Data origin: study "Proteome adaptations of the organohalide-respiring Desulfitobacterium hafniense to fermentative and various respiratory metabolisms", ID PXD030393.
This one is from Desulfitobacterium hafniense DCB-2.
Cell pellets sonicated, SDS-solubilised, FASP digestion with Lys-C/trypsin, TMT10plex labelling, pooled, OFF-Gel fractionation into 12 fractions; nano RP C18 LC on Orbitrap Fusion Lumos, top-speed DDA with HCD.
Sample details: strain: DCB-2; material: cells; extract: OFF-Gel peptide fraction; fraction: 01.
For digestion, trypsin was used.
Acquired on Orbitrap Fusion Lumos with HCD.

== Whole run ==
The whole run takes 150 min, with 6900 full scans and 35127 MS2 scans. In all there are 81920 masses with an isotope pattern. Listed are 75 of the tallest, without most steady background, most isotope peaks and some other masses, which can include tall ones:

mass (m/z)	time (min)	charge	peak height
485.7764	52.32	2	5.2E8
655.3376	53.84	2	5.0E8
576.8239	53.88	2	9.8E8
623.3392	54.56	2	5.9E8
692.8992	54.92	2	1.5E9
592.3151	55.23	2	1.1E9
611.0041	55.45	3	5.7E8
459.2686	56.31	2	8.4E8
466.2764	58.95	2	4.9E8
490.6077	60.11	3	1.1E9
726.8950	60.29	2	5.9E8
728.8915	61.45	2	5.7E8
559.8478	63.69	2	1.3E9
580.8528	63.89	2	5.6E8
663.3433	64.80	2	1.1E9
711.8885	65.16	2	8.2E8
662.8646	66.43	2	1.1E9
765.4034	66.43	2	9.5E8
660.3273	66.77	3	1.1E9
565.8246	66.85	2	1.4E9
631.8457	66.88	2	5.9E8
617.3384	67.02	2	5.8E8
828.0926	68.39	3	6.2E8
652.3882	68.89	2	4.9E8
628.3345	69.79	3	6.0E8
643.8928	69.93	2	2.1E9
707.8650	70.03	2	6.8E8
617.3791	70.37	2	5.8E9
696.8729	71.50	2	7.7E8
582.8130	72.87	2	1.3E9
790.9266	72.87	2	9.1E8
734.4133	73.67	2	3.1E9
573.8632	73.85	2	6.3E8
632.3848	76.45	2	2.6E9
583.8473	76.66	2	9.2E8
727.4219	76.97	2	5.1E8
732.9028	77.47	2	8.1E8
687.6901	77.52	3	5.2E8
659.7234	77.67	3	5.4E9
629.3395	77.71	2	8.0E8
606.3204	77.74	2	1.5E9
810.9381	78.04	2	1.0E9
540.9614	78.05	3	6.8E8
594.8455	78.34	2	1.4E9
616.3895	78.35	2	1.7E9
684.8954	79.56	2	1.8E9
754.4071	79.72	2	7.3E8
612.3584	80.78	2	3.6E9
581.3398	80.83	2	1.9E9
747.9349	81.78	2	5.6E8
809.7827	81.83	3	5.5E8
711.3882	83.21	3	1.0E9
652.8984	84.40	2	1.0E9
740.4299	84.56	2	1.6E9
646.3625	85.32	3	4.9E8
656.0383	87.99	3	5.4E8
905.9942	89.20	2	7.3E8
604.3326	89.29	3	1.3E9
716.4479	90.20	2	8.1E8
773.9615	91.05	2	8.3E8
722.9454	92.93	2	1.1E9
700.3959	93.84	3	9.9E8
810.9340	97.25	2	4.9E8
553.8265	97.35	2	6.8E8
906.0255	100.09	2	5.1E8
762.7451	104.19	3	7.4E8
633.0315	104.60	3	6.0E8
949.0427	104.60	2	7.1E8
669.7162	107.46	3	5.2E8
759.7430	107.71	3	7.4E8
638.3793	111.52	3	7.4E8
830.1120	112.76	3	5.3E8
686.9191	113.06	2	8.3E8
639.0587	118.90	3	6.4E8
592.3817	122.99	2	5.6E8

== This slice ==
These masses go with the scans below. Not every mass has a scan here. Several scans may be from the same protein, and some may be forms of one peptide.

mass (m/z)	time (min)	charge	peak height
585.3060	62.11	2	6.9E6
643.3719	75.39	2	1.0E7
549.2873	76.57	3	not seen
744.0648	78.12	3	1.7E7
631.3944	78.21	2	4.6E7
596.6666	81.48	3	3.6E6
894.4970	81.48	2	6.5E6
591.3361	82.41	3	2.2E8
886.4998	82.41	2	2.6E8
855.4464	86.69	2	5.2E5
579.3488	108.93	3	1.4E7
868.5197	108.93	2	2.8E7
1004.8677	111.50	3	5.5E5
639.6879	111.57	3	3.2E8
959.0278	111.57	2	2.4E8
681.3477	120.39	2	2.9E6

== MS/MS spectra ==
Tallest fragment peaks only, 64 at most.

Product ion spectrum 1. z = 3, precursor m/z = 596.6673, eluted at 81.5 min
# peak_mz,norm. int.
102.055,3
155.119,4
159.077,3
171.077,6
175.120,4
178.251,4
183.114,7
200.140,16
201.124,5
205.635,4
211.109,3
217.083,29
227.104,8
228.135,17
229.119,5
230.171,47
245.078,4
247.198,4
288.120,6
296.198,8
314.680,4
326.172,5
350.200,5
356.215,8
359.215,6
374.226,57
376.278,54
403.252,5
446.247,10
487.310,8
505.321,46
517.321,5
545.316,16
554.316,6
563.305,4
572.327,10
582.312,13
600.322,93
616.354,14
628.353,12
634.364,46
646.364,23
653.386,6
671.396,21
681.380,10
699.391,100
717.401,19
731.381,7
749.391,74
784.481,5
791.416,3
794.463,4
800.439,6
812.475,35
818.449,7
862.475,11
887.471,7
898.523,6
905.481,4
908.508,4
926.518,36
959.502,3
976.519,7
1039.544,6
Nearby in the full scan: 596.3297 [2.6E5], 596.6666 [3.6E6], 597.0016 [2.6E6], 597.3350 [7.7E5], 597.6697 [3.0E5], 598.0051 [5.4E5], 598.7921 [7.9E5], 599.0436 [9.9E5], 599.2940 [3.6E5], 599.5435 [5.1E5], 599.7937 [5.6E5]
Candidate peptides: no confident match

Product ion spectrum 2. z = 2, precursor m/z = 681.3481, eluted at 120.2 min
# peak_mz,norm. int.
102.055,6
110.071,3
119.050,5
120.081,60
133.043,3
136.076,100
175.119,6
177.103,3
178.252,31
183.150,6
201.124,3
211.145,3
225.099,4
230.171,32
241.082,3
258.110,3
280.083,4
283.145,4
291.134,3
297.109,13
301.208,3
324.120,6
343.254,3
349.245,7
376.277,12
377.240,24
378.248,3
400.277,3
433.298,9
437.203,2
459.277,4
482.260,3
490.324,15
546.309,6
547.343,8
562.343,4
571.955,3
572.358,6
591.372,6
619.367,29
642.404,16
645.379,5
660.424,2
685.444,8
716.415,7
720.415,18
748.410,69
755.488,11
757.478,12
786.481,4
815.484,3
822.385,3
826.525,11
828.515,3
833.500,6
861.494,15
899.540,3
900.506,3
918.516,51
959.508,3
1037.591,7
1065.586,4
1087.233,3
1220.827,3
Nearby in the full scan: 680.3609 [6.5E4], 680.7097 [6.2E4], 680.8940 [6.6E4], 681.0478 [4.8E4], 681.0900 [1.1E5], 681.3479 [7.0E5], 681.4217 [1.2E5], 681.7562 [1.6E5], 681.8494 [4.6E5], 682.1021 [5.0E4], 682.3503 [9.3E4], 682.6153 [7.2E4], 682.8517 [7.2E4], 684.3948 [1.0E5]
Candidate peptides:
* [+229.1629]-FIEEIGFYD (99%)
What each peak is:
297.109,y2
377.240,b1
490.324,b2
619.367,b3
748.410,b4
861.494,b5
918.516,b6
1065.586,b7
900.506,b6-H2O
349.245,a1
591.372,a3
720.415,a4
833.500,a5
1037.591,a7
102.055,immonium E
120.081,immonium F
136.076,immonium Y
230.171,cleaved tag

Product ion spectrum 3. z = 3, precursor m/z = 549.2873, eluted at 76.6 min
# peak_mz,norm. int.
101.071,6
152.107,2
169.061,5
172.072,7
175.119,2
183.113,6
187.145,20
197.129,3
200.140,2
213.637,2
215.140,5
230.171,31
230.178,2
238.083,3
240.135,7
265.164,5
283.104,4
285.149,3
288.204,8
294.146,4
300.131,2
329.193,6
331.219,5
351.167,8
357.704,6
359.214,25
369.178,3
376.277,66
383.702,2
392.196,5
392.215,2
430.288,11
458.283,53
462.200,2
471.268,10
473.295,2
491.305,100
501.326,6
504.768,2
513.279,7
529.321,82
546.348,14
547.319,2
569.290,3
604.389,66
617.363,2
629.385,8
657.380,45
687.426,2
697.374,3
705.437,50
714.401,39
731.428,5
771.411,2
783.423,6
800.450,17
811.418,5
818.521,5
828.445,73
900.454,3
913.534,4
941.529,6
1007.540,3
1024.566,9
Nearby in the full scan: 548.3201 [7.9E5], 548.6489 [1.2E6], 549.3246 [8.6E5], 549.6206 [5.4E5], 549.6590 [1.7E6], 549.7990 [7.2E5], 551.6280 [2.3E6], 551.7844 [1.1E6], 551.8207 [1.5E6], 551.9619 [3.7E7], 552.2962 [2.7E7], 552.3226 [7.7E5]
Candidate peptides:
* [+229.1629]-SHDVDM[+15.9949]VLTDIR (90%)
What each peak is:
175.119,y1
288.204,y2
617.363,y5
569.290,b3
285.149,b3++
392.196,b5++
230.171,cleaved tag
Likely co-fragmented peptide: [+229.1629]-EVAQGNLTIDK[+229.1629], 3+, precursor 549.32. Ions: y1 376.277, b2 458.283, y2 491.305, b3 529.321, y3 604.389, b4 657.380, y4 705.437, b5 714.401, y5 818.521, b6 828.445, b7 941.529

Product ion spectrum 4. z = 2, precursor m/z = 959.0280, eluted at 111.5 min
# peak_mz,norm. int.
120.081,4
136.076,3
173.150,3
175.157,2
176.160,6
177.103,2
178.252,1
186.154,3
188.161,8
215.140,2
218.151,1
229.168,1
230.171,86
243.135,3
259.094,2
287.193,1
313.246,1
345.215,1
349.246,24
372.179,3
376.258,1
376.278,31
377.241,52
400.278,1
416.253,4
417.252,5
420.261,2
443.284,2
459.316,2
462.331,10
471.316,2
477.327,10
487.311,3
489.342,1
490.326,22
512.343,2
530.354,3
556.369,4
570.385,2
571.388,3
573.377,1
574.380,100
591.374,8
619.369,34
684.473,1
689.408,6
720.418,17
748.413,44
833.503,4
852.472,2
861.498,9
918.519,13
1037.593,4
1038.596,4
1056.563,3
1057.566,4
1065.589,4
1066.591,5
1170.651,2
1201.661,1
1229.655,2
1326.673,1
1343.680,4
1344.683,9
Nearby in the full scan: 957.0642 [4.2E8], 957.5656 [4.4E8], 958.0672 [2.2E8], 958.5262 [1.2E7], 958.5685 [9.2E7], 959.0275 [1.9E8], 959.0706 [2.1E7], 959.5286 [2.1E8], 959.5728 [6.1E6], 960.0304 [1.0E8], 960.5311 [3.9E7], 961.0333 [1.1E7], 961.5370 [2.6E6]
Relative to scan 2, the neutral mass is about 555.36 Da heavier. Recurring here: scan 2's b1, b2, b3, b4, b5, b6 and b7. Moved by the same mass: scan 2's y2 to 852.472 (y5 here).
Candidate peptides:
* [+229.1629]-FIEEIGFYDPTK[+229.1629] (99%)
What each peak is:
376.278,y1
477.327,y2
574.380,y3
689.408,y4
852.472,y5
1056.563,y7
377.241,b1
490.326,b2
619.369,b3
748.413,b4
861.498,b5
918.519,b6
1065.589,b7
1343.680,b9
459.316,y2-H2O
556.369,y3-H2O
349.246,a1
462.331,a2
591.374,a3
720.418,a4
833.503,a5
1037.593,a7
215.140,internal IE-CO
243.135,internal IE
259.094,internal EE
372.179,internal IEE
120.081,immonium F
136.076,immonium Y
230.171,cleaved tag
1038.596,a7 iso1
1057.566,y7 iso1

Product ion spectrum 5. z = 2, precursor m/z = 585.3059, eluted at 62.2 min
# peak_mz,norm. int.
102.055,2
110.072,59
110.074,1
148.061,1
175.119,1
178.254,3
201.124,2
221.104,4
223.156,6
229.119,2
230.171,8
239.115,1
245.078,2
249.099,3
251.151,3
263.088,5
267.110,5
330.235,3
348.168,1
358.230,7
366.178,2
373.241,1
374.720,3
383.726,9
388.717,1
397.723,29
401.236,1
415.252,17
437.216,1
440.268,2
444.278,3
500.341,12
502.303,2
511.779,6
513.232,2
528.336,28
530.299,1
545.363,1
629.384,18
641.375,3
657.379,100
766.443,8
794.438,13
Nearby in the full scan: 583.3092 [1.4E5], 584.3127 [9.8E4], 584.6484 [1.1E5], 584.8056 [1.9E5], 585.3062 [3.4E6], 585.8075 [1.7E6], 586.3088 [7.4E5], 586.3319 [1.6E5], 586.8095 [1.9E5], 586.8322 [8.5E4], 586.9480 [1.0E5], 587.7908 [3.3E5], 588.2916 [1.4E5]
Candidate peptides:
* [+229.1629]-QGLEHIDE (99%)
What each peak is:
148.061,y1
263.088,y2
513.232,y4
358.230,b1
415.252,b2
528.336,b3
657.379,b4
794.438,b5
397.723,b5++
511.779,b7++
245.078,y2-H2O
388.717,b5-H2O++
330.235,a1
500.341,a3
629.384,a4
766.443,a5
201.124,internal ID-CO
223.156,internal HI-CO
229.119,internal ID
239.115,internal EH-CO
249.099,internal EH-H2O
251.151,internal HI
267.110,internal EH
366.178,internal HID
437.216,internal GLEH
102.055,immonium E
110.072,immonium H
230.171,cleaved tag

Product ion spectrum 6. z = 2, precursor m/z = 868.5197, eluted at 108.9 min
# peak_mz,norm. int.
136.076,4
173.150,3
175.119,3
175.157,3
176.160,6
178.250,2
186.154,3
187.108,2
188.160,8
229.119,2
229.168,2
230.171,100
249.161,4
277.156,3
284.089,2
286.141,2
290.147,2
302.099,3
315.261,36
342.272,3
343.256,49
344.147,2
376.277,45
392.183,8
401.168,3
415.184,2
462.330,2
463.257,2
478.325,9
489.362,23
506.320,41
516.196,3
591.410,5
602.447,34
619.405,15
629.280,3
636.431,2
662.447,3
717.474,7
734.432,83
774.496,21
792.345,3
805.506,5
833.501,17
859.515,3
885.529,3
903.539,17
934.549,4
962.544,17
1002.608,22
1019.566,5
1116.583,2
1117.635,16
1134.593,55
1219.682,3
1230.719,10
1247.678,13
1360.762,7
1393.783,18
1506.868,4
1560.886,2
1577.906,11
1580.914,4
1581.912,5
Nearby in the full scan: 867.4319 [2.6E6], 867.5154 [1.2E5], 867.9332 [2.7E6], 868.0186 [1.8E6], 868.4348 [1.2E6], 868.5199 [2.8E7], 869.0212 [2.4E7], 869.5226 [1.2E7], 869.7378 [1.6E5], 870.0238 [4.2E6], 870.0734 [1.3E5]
Candidate peptides:
* [+229.1629]-IYLDVEGDIIK[+229.1629] (99%)
What each peak is:
376.277,y1
489.362,y2
602.447,y3
717.474,y4
774.496,y5
903.539,y6
1002.608,y7
1117.635,y8
1230.719,y9
1393.783,y10
343.256,b1
506.320,b2
619.405,b3
734.432,b4
833.501,b5
962.544,b6
1019.566,b7
1134.593,b8
1247.678,b9
1360.762,b10
885.529,y6-H2O
1116.583,b8-H2O
315.261,a1
478.325,a2
591.410,a3
805.506,a5
934.549,a6
1219.682,a9
859.515,prec-H2O++
229.119,internal LD
249.161,internal YL-CO
277.156,internal YL
284.089,internal EGD-H2O
286.141,internal VEG
302.099,internal EGD
344.147,internal DVE
392.183,internal YLD
401.168,internal DVEG
415.184,internal EGDI
136.076,immonium Y
230.171,cleaved tag

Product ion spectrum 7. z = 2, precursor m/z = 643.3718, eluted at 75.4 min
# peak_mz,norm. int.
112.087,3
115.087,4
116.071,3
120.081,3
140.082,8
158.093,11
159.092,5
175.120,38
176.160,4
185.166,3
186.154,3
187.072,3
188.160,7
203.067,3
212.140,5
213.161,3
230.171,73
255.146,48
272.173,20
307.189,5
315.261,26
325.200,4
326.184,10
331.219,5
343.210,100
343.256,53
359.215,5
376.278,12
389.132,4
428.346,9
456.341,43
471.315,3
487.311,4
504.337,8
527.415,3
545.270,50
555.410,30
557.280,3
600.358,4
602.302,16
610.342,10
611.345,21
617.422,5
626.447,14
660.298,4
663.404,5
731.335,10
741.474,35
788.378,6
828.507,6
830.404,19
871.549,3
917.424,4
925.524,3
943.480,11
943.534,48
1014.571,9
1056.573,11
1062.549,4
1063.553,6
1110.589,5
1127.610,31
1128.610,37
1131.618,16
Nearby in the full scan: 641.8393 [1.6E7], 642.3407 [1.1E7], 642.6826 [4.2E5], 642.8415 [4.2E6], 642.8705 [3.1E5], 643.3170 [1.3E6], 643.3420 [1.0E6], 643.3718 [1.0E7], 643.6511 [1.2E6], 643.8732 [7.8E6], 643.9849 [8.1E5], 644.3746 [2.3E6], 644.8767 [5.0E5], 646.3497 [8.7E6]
Candidate peptides:
* [+229.1629]-LIVADSN[+0.9840]APR (99%)
What each peak is:
175.120,y1
272.173,y2
343.210,y3
545.270,y5
660.298,y6
731.335,y7
830.404,y8
943.480,y9
343.256,b1
456.341,b2
555.410,b3
626.447,b4
741.474,b5
828.507,b6
943.534,b7
1014.571,b8
158.093,y1-NH3
255.146,y2-NH3
325.200,y3-H2O
326.184,y3-NH3
925.524,b7-H2O
315.261,a1
428.346,a2
527.415,a3
185.166,internal IV-CO
187.072,internal AD
203.067,internal DS
213.161,internal IV
389.132,internal ADSN[+0.9840]
112.087,immonium R-NH3
230.171,cleaved tag

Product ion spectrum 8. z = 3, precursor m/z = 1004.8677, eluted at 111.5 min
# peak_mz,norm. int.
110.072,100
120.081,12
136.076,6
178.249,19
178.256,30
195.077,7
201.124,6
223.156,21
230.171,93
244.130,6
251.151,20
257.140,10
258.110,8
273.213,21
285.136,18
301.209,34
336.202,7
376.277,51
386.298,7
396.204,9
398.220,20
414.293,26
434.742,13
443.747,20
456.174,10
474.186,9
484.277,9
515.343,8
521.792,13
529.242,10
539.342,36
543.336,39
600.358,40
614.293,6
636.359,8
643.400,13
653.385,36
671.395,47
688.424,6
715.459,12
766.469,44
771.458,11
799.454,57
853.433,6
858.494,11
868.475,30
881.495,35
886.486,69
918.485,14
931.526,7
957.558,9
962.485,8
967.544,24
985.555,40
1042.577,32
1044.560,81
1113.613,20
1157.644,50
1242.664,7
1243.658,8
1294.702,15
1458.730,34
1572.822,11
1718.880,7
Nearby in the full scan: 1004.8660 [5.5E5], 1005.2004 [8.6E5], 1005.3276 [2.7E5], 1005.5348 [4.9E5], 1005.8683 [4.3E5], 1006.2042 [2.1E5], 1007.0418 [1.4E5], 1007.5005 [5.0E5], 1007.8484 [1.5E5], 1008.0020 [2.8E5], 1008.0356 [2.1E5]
Candidate peptides:
* [+229.1629]-ALEGAQSVGAETDLFHLYDLNYK[+229.1629] (99%)
What each peak is:
376.277,y1
539.342,y2
653.385,y3
766.469,y4
881.495,y5
1044.560,y6
1157.644,y7
1294.702,y8
301.209,b1
414.293,b2
543.336,b3
600.358,b4
671.395,b5
799.454,b6
886.486,b7
985.555,b8
1042.577,b9
1113.613,b10
1242.664,b11
1458.730,b13
1718.880,b15
636.359,y3-NH3
868.475,b7-H2O
967.544,b8-H2O
273.213,a1
386.298,a2
515.343,a3
643.400,a5
771.458,a6
858.494,a7
957.558,a8
223.156,internal HL-CO
244.130,internal SVG
251.151,internal HL
257.140,internal FH-CO
258.110,internal EGA
285.136,internal FH
398.220,internal LFH
529.242,internal HLYD
110.072,immonium H
120.081,immonium F
136.076,immonium Y
230.171,cleaved tag
1243.658,b11 iso1

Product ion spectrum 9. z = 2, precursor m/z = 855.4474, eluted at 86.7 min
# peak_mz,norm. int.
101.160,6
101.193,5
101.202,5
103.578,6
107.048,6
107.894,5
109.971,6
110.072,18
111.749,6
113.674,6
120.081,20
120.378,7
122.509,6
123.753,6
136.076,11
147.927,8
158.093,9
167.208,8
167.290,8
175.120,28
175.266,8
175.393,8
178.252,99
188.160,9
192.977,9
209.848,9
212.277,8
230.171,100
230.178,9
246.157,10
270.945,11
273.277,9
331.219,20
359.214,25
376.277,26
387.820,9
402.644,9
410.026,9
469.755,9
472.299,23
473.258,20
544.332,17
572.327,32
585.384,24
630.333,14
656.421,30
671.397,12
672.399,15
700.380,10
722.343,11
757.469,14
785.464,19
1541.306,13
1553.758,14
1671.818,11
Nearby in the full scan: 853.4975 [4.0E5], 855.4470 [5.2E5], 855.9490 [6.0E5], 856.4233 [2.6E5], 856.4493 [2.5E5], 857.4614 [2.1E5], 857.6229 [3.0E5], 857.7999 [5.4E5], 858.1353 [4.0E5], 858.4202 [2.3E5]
Candidate peptides:
* [+229.1629]-ENVVFFDNAAQAR (90%)
What each peak is:
175.120,y1
246.157,y2
630.333,y6
359.214,b1
473.258,b2
572.327,b3
671.397,b4
158.093,y1-NH3
331.219,a1
544.332,a3
120.081,immonium F
230.171,cleaved tag

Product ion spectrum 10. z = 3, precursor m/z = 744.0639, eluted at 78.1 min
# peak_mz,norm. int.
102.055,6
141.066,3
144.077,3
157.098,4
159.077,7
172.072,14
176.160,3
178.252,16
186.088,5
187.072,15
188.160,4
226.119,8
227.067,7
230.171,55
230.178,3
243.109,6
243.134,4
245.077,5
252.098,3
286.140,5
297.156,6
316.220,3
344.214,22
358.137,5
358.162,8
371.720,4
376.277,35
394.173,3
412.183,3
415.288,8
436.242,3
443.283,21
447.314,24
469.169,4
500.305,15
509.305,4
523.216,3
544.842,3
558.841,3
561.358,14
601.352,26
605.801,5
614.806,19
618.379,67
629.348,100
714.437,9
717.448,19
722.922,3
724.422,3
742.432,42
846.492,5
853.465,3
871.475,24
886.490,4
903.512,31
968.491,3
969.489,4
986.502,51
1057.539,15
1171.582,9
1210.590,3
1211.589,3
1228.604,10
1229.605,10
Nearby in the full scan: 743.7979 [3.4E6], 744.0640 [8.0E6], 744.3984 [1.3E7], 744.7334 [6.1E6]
Candidate peptides:
* [+229.1629]-NVGEIEDANGVGEVGNAK[+229.1629] (99%)
What each peak is:
376.277,y1
447.314,y2
561.358,y3
618.379,y4
717.448,y5
846.492,y6
903.512,y7
344.214,b1
443.283,b2
500.305,b3
629.348,b4
742.432,b5
871.475,b6
986.502,b7
1057.539,b8
1171.582,b9
1228.604,b10
601.352,y4-NH3
886.490,y7-NH3
724.422,b5-H2O
853.465,b6-H2O
968.491,b7-H2O
1210.590,b10-H2O
1211.589,b10-NH3
316.220,a1
415.288,a2
714.437,a5
144.077,internal NG-CO
157.098,internal VG
159.077,internal GE-CO
172.072,internal NG
186.088,internal AN
187.072,internal GE
227.067,internal ED-H2O
243.109,internal ANG
243.134,internal EI
245.077,internal ED
286.140,internal VGE
358.137,internal DANG
358.162,internal IED
102.055,immonium E
230.171,cleaved tag
969.489,b7-H2O iso1
1229.605,b10 iso1

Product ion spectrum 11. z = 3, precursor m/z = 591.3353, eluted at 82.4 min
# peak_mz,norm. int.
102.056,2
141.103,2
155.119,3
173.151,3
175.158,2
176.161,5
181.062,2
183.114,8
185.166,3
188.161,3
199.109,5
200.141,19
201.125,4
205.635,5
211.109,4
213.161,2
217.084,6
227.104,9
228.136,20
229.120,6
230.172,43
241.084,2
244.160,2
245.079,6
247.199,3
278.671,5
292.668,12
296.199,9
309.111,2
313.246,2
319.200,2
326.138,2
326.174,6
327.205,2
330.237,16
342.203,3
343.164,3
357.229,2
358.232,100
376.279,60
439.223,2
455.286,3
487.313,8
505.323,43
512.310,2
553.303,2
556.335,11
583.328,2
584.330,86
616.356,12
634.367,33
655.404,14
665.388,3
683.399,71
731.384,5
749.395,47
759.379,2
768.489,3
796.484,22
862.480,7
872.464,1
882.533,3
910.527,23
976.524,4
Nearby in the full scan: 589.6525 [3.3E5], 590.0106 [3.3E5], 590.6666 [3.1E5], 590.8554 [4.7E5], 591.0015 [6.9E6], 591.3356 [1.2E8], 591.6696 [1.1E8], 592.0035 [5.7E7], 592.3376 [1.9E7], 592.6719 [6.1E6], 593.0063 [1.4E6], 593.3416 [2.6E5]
Candidate peptides:
* [+229.1629]-QPEVLNIDEEK[+229.1629] (99%)
What each peak is:
376.279,y1
505.323,y2
634.367,y3
749.395,y4
862.480,y5
976.524,y6
358.232,b1
455.286,b2
584.330,b3
683.399,b4
796.484,b5
910.527,b6
487.313,y2-H2O
244.160,y2-H2O++
616.356,y3-H2O
731.384,y4-H2O
665.388,b4-H2O
330.237,a1
556.335,a3
655.404,a4
768.489,a5
882.533,a6
185.166,internal VL-CO
199.109,internal PE-CO
200.141,internal LN-CO
201.125,internal EV-CO
211.109,internal EV-H2O
213.161,internal VL
217.084,internal DE-CO
227.104,internal PE
228.136,internal LN
229.120,internal EV
245.079,internal DE
326.174,internal PEV
327.205,internal VLN
342.203,internal EVL
343.164,internal NID
553.303,internal PEVLN
102.056,immonium E
230.172,cleaved tag

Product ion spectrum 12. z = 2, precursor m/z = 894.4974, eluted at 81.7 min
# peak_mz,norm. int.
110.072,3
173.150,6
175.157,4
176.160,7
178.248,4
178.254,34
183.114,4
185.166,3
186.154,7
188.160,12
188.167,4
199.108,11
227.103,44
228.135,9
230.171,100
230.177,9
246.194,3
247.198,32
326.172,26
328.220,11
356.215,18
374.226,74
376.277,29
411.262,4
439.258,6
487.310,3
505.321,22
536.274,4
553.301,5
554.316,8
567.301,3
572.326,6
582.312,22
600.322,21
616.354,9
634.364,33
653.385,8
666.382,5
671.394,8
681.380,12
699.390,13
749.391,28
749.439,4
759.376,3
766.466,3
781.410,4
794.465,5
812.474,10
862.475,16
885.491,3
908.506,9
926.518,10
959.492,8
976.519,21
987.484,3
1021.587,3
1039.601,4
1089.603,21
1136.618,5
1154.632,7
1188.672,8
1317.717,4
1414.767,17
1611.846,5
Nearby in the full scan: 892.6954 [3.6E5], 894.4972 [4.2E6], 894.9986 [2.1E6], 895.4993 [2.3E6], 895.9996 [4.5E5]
Candidate peptides: unidentified

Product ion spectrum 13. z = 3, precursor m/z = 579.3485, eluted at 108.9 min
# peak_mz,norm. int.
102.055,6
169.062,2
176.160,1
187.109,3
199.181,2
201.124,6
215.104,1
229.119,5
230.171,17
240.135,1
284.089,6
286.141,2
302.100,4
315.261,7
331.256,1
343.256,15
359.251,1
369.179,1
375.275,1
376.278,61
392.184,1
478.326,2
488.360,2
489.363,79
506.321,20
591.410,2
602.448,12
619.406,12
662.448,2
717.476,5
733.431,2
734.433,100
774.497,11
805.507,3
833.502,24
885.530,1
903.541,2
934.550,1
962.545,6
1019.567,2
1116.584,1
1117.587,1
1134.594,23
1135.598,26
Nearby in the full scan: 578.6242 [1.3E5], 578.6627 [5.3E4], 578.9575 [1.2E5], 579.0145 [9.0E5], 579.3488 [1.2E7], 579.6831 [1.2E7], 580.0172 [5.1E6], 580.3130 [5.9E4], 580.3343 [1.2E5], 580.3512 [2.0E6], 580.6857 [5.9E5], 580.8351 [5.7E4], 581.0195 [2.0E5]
The same neutral mass as scan 6, at another charge and at about the same time. Recurring here: scan 6's b7, b8, y1, y2, y3, y4, y5 and y6.
Candidate peptides:
* [+229.1629]-IYLDVEGDIIK[+229.1629] (99%)
What each peak is:
376.278,y1
489.363,y2
602.448,y3
717.476,y4
774.497,y5
903.541,y6
343.256,b1
506.321,b2
619.406,b3
734.433,b4
833.502,b5
962.545,b6
1019.567,b7
1134.594,b8
359.251,y1-NH3
885.530,y6-H2O
1116.584,b8-H2O
315.261,a1
478.326,a2
591.410,a3
805.507,a5
934.550,a6
187.109,internal DV-CO
201.124,internal LD-CO
215.104,internal DV
229.119,internal LD
284.089,internal EGD-H2O
286.141,internal VEG
302.100,internal EGD
392.184,internal YLD
102.055,immonium E
230.171,cleaved tag
1117.587,b8-H2O iso1
1135.598,b8 iso1

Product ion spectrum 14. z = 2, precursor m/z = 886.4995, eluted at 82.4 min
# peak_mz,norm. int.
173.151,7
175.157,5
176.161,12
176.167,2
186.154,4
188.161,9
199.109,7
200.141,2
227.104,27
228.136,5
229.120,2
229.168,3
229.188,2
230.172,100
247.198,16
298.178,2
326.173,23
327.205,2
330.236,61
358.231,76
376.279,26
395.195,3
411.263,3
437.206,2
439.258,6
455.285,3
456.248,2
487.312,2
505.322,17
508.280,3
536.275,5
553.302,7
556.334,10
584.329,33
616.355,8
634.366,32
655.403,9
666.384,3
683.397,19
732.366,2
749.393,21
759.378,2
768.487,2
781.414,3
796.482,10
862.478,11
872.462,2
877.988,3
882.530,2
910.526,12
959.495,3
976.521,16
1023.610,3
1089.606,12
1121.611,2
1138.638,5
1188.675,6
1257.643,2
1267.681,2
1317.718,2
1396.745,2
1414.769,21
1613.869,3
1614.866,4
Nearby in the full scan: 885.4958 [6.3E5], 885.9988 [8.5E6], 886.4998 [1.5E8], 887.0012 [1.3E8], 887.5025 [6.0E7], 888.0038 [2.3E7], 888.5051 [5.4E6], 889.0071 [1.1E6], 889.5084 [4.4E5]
The same neutral mass as scan 11, at another charge and at about the same time. The peaks in common include that scan's b5, b6, y1, y2, y3, y4, y5 and y6.
Candidate peptides:
* [+229.1629]-QPEVLNIDEEK[+229.1629] (99%)
What each peak is:
376.279,y1
505.322,y2
634.366,y3
749.393,y4
862.478,y5
976.521,y6
1089.606,y7
1188.675,y8
1317.718,y9
1414.769,y10
358.231,b1
455.285,b2
584.329,b3
683.397,b4
796.482,b5
910.526,b6
1023.610,b7
1138.638,b8
1267.681,b9
487.312,y2-H2O
616.355,y3-H2O
732.366,y4-NH3
959.495,y6-NH3
1121.611,b8-NH3
330.236,a1
556.334,a3
655.403,a4
768.487,a5
882.530,a6
877.988,prec-NH3++
199.109,internal PE-CO
200.141,internal LN-CO
227.104,internal PE
228.136,internal LN
229.120,internal EV
326.173,internal PEV
327.205,internal VLN
439.258,internal PEVL
456.248,internal EVLN
553.302,internal PEVLN
666.384,internal PEVLNI
230.172,cleaved tag

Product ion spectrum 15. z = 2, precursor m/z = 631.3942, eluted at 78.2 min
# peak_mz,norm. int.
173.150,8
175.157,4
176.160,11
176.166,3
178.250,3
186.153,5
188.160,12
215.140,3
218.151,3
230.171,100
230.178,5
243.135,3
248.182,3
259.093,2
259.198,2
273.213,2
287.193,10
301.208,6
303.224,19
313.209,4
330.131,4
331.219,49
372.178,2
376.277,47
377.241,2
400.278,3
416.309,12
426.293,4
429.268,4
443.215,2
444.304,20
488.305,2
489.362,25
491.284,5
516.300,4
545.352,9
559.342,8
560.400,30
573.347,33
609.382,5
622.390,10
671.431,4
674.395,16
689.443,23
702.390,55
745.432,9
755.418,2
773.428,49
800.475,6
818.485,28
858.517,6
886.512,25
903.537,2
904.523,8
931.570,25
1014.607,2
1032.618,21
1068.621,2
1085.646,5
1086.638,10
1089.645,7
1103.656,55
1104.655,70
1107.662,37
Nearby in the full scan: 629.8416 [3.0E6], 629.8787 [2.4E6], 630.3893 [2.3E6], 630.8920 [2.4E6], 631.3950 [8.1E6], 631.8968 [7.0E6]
Candidate peptides:
* [+229.1629]-TIEEALK[+229.1629] (99%)
What each peak is:
376.277,y1
489.362,y2
560.400,y3
689.443,y4
818.485,y5
931.570,y6
331.219,b1
444.304,b2
573.347,b3
702.390,b4
773.428,b5
886.512,b6
671.431,y4-H2O
800.475,y5-H2O
426.293,b2-H2O
755.418,b5-H2O
303.224,a1
416.309,a2
545.352,a3
674.395,a4
745.432,a5
858.517,a6
622.390,prec-H2O++
215.140,internal IE-CO
243.135,internal IE
259.093,internal EE
330.131,internal EEA
372.178,internal IEE
443.215,internal IEEA
230.171,cleaved tag

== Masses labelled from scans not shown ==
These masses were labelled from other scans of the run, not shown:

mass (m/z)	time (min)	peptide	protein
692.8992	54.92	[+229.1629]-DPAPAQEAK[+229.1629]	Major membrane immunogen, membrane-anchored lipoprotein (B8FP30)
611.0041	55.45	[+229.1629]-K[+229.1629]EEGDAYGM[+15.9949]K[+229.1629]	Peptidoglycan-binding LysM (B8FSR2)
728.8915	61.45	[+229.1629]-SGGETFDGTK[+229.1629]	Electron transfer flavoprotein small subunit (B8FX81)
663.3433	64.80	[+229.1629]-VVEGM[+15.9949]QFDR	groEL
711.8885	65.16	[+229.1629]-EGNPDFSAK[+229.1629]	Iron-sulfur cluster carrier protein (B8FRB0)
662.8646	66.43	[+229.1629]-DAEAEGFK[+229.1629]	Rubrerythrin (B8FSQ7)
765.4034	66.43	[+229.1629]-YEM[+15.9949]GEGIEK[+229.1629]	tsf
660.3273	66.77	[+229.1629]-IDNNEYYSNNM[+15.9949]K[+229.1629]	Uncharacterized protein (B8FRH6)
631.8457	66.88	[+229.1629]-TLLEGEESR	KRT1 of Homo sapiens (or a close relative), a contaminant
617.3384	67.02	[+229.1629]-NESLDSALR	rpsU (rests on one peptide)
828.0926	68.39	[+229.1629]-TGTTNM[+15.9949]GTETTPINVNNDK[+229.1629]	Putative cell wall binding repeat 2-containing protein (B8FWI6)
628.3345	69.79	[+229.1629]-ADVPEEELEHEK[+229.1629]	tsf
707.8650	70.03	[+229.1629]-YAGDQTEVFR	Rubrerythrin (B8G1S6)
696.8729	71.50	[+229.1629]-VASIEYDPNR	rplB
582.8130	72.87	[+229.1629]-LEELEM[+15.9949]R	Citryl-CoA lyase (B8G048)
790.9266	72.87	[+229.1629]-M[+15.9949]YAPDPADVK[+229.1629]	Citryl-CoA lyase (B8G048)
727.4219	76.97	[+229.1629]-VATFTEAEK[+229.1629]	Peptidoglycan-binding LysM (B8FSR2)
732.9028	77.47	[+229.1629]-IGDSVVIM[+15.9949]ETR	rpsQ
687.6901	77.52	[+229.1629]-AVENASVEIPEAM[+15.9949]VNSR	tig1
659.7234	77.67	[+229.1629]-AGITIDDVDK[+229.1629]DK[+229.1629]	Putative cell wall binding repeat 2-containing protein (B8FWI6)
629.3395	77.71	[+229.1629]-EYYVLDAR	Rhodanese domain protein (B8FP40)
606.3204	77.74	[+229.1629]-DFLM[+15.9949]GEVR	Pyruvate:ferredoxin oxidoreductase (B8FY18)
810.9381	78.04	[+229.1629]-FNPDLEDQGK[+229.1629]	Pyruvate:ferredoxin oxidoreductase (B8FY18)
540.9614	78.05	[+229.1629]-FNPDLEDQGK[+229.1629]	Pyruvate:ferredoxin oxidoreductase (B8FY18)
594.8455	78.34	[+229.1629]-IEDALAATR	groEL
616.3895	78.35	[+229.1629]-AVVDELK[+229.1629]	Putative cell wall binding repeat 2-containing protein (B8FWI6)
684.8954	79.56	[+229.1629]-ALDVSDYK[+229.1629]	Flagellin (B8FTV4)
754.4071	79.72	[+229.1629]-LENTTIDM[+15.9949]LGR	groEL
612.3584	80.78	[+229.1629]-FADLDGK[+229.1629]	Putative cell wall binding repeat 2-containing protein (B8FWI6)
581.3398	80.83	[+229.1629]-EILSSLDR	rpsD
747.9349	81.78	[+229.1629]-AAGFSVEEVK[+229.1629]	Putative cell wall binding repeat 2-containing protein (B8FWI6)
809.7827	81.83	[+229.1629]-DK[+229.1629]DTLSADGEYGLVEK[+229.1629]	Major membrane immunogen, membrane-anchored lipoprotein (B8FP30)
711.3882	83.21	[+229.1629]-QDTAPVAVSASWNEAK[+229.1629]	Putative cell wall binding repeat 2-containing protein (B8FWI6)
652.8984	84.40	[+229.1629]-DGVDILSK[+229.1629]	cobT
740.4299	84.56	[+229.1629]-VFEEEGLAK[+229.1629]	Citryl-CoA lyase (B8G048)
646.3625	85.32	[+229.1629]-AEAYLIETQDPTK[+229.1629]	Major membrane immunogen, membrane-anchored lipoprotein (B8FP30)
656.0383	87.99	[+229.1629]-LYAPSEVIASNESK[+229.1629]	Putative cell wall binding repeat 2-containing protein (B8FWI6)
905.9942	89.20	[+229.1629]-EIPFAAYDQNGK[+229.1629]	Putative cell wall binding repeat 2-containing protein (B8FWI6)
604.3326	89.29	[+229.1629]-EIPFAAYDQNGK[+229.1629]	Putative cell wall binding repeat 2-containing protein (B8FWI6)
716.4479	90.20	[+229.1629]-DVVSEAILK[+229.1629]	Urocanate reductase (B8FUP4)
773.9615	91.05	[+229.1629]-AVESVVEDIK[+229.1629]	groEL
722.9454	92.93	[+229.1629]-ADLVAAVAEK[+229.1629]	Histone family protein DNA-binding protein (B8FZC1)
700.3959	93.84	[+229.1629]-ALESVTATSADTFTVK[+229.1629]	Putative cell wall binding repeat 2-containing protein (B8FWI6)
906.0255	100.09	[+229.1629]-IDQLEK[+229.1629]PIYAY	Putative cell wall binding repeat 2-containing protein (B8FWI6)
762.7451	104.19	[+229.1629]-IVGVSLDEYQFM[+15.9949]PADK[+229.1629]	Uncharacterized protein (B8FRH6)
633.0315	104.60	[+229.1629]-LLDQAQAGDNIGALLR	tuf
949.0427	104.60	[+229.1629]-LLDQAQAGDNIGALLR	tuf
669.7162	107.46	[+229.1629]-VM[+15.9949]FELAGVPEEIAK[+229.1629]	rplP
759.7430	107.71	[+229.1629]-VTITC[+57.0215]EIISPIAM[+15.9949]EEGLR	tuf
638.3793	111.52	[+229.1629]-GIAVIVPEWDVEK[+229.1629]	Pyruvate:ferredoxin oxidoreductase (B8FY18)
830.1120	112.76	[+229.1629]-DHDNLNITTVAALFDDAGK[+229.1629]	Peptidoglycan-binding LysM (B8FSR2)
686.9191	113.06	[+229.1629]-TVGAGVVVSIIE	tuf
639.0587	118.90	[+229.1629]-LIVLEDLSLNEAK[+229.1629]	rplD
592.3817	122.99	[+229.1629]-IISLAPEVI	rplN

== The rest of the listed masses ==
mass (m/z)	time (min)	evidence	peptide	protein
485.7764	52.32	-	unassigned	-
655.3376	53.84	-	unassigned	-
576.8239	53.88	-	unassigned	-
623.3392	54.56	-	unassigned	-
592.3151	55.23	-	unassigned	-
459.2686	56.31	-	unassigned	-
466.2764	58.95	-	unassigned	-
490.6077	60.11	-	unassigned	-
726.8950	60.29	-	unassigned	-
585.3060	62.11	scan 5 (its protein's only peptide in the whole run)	[+229.1629]-QGLEHIDE	Transcriptional regulator, ArsR family (B8FYA4) (rests on one peptide)
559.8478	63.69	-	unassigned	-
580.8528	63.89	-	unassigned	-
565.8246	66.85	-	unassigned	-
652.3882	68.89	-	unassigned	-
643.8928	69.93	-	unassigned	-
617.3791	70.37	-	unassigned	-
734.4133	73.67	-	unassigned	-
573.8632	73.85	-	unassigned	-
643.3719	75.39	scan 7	[+229.1629]-LIVADSN[+0.9840]APR	rpsP
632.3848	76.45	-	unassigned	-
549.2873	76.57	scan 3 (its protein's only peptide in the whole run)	[+229.1629]-SHDVDM[+15.9949]VLTDIR	Stage 0 sporulation protein A homolog (B8FSX6) (rests on one peptide)
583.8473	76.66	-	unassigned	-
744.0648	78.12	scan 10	[+229.1629]-NVGEIEDANGVGEVGNAK[+229.1629]	FeS cluster assembly scaffold protein NifU (B8FQR0)
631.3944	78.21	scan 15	[+229.1629]-TIEEALK[+229.1629]	FeS cluster assembly scaffold protein NifU (B8FQR0)
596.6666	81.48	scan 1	unassigned	-
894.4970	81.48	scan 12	unassigned	-
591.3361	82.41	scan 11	[+229.1629]-QPEVLNIDEEK[+229.1629]	rpsP
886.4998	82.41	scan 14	[+229.1629]-QPEVLNIDEEK[+229.1629]	rpsP
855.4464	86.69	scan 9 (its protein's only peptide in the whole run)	[+229.1629]-ENVVFFDNAAQAR	Transcriptional regulator, AraC family (B8FS00) (rests on one peptide)
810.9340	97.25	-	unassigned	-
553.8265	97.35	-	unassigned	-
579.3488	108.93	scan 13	[+229.1629]-IYLDVEGDIIK[+229.1629]	FeS cluster assembly scaffold protein NifU (B8FQR0)
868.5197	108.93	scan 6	[+229.1629]-IYLDVEGDIIK[+229.1629]	FeS cluster assembly scaffold protein NifU (B8FQR0)
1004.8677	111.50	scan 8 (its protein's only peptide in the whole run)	[+229.1629]-ALEGAQSVGAETDLFHLYDLNYK[+229.1629]	NADPH-dependent FMN reductase (B8FZW1) (rests on one peptide)
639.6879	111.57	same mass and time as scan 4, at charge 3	[+229.1629]-FIEEIGFYDPTK[+229.1629]	rpsP
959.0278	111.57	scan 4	[+229.1629]-FIEEIGFYDPTK[+229.1629]	rpsP
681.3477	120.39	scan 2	[+229.1629]-FIEEIGFYD	rpsP

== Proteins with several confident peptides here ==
- Scans 2, 4, 7, 11 and 14: 4 peptides of Small ribosomal subunit protein bS16 (rpsP, B8FRL6). These scans cover residues 20-29 and 33-55 of its 88 residues.
- Scans 6, 10, 13 and 15: 3 peptides of FeS cluster assembly scaffold protein NifU (Dhaf_3580, B8FQR0). These scans cover residues 15-32, 39-49 and 76-82 of its 124 residues.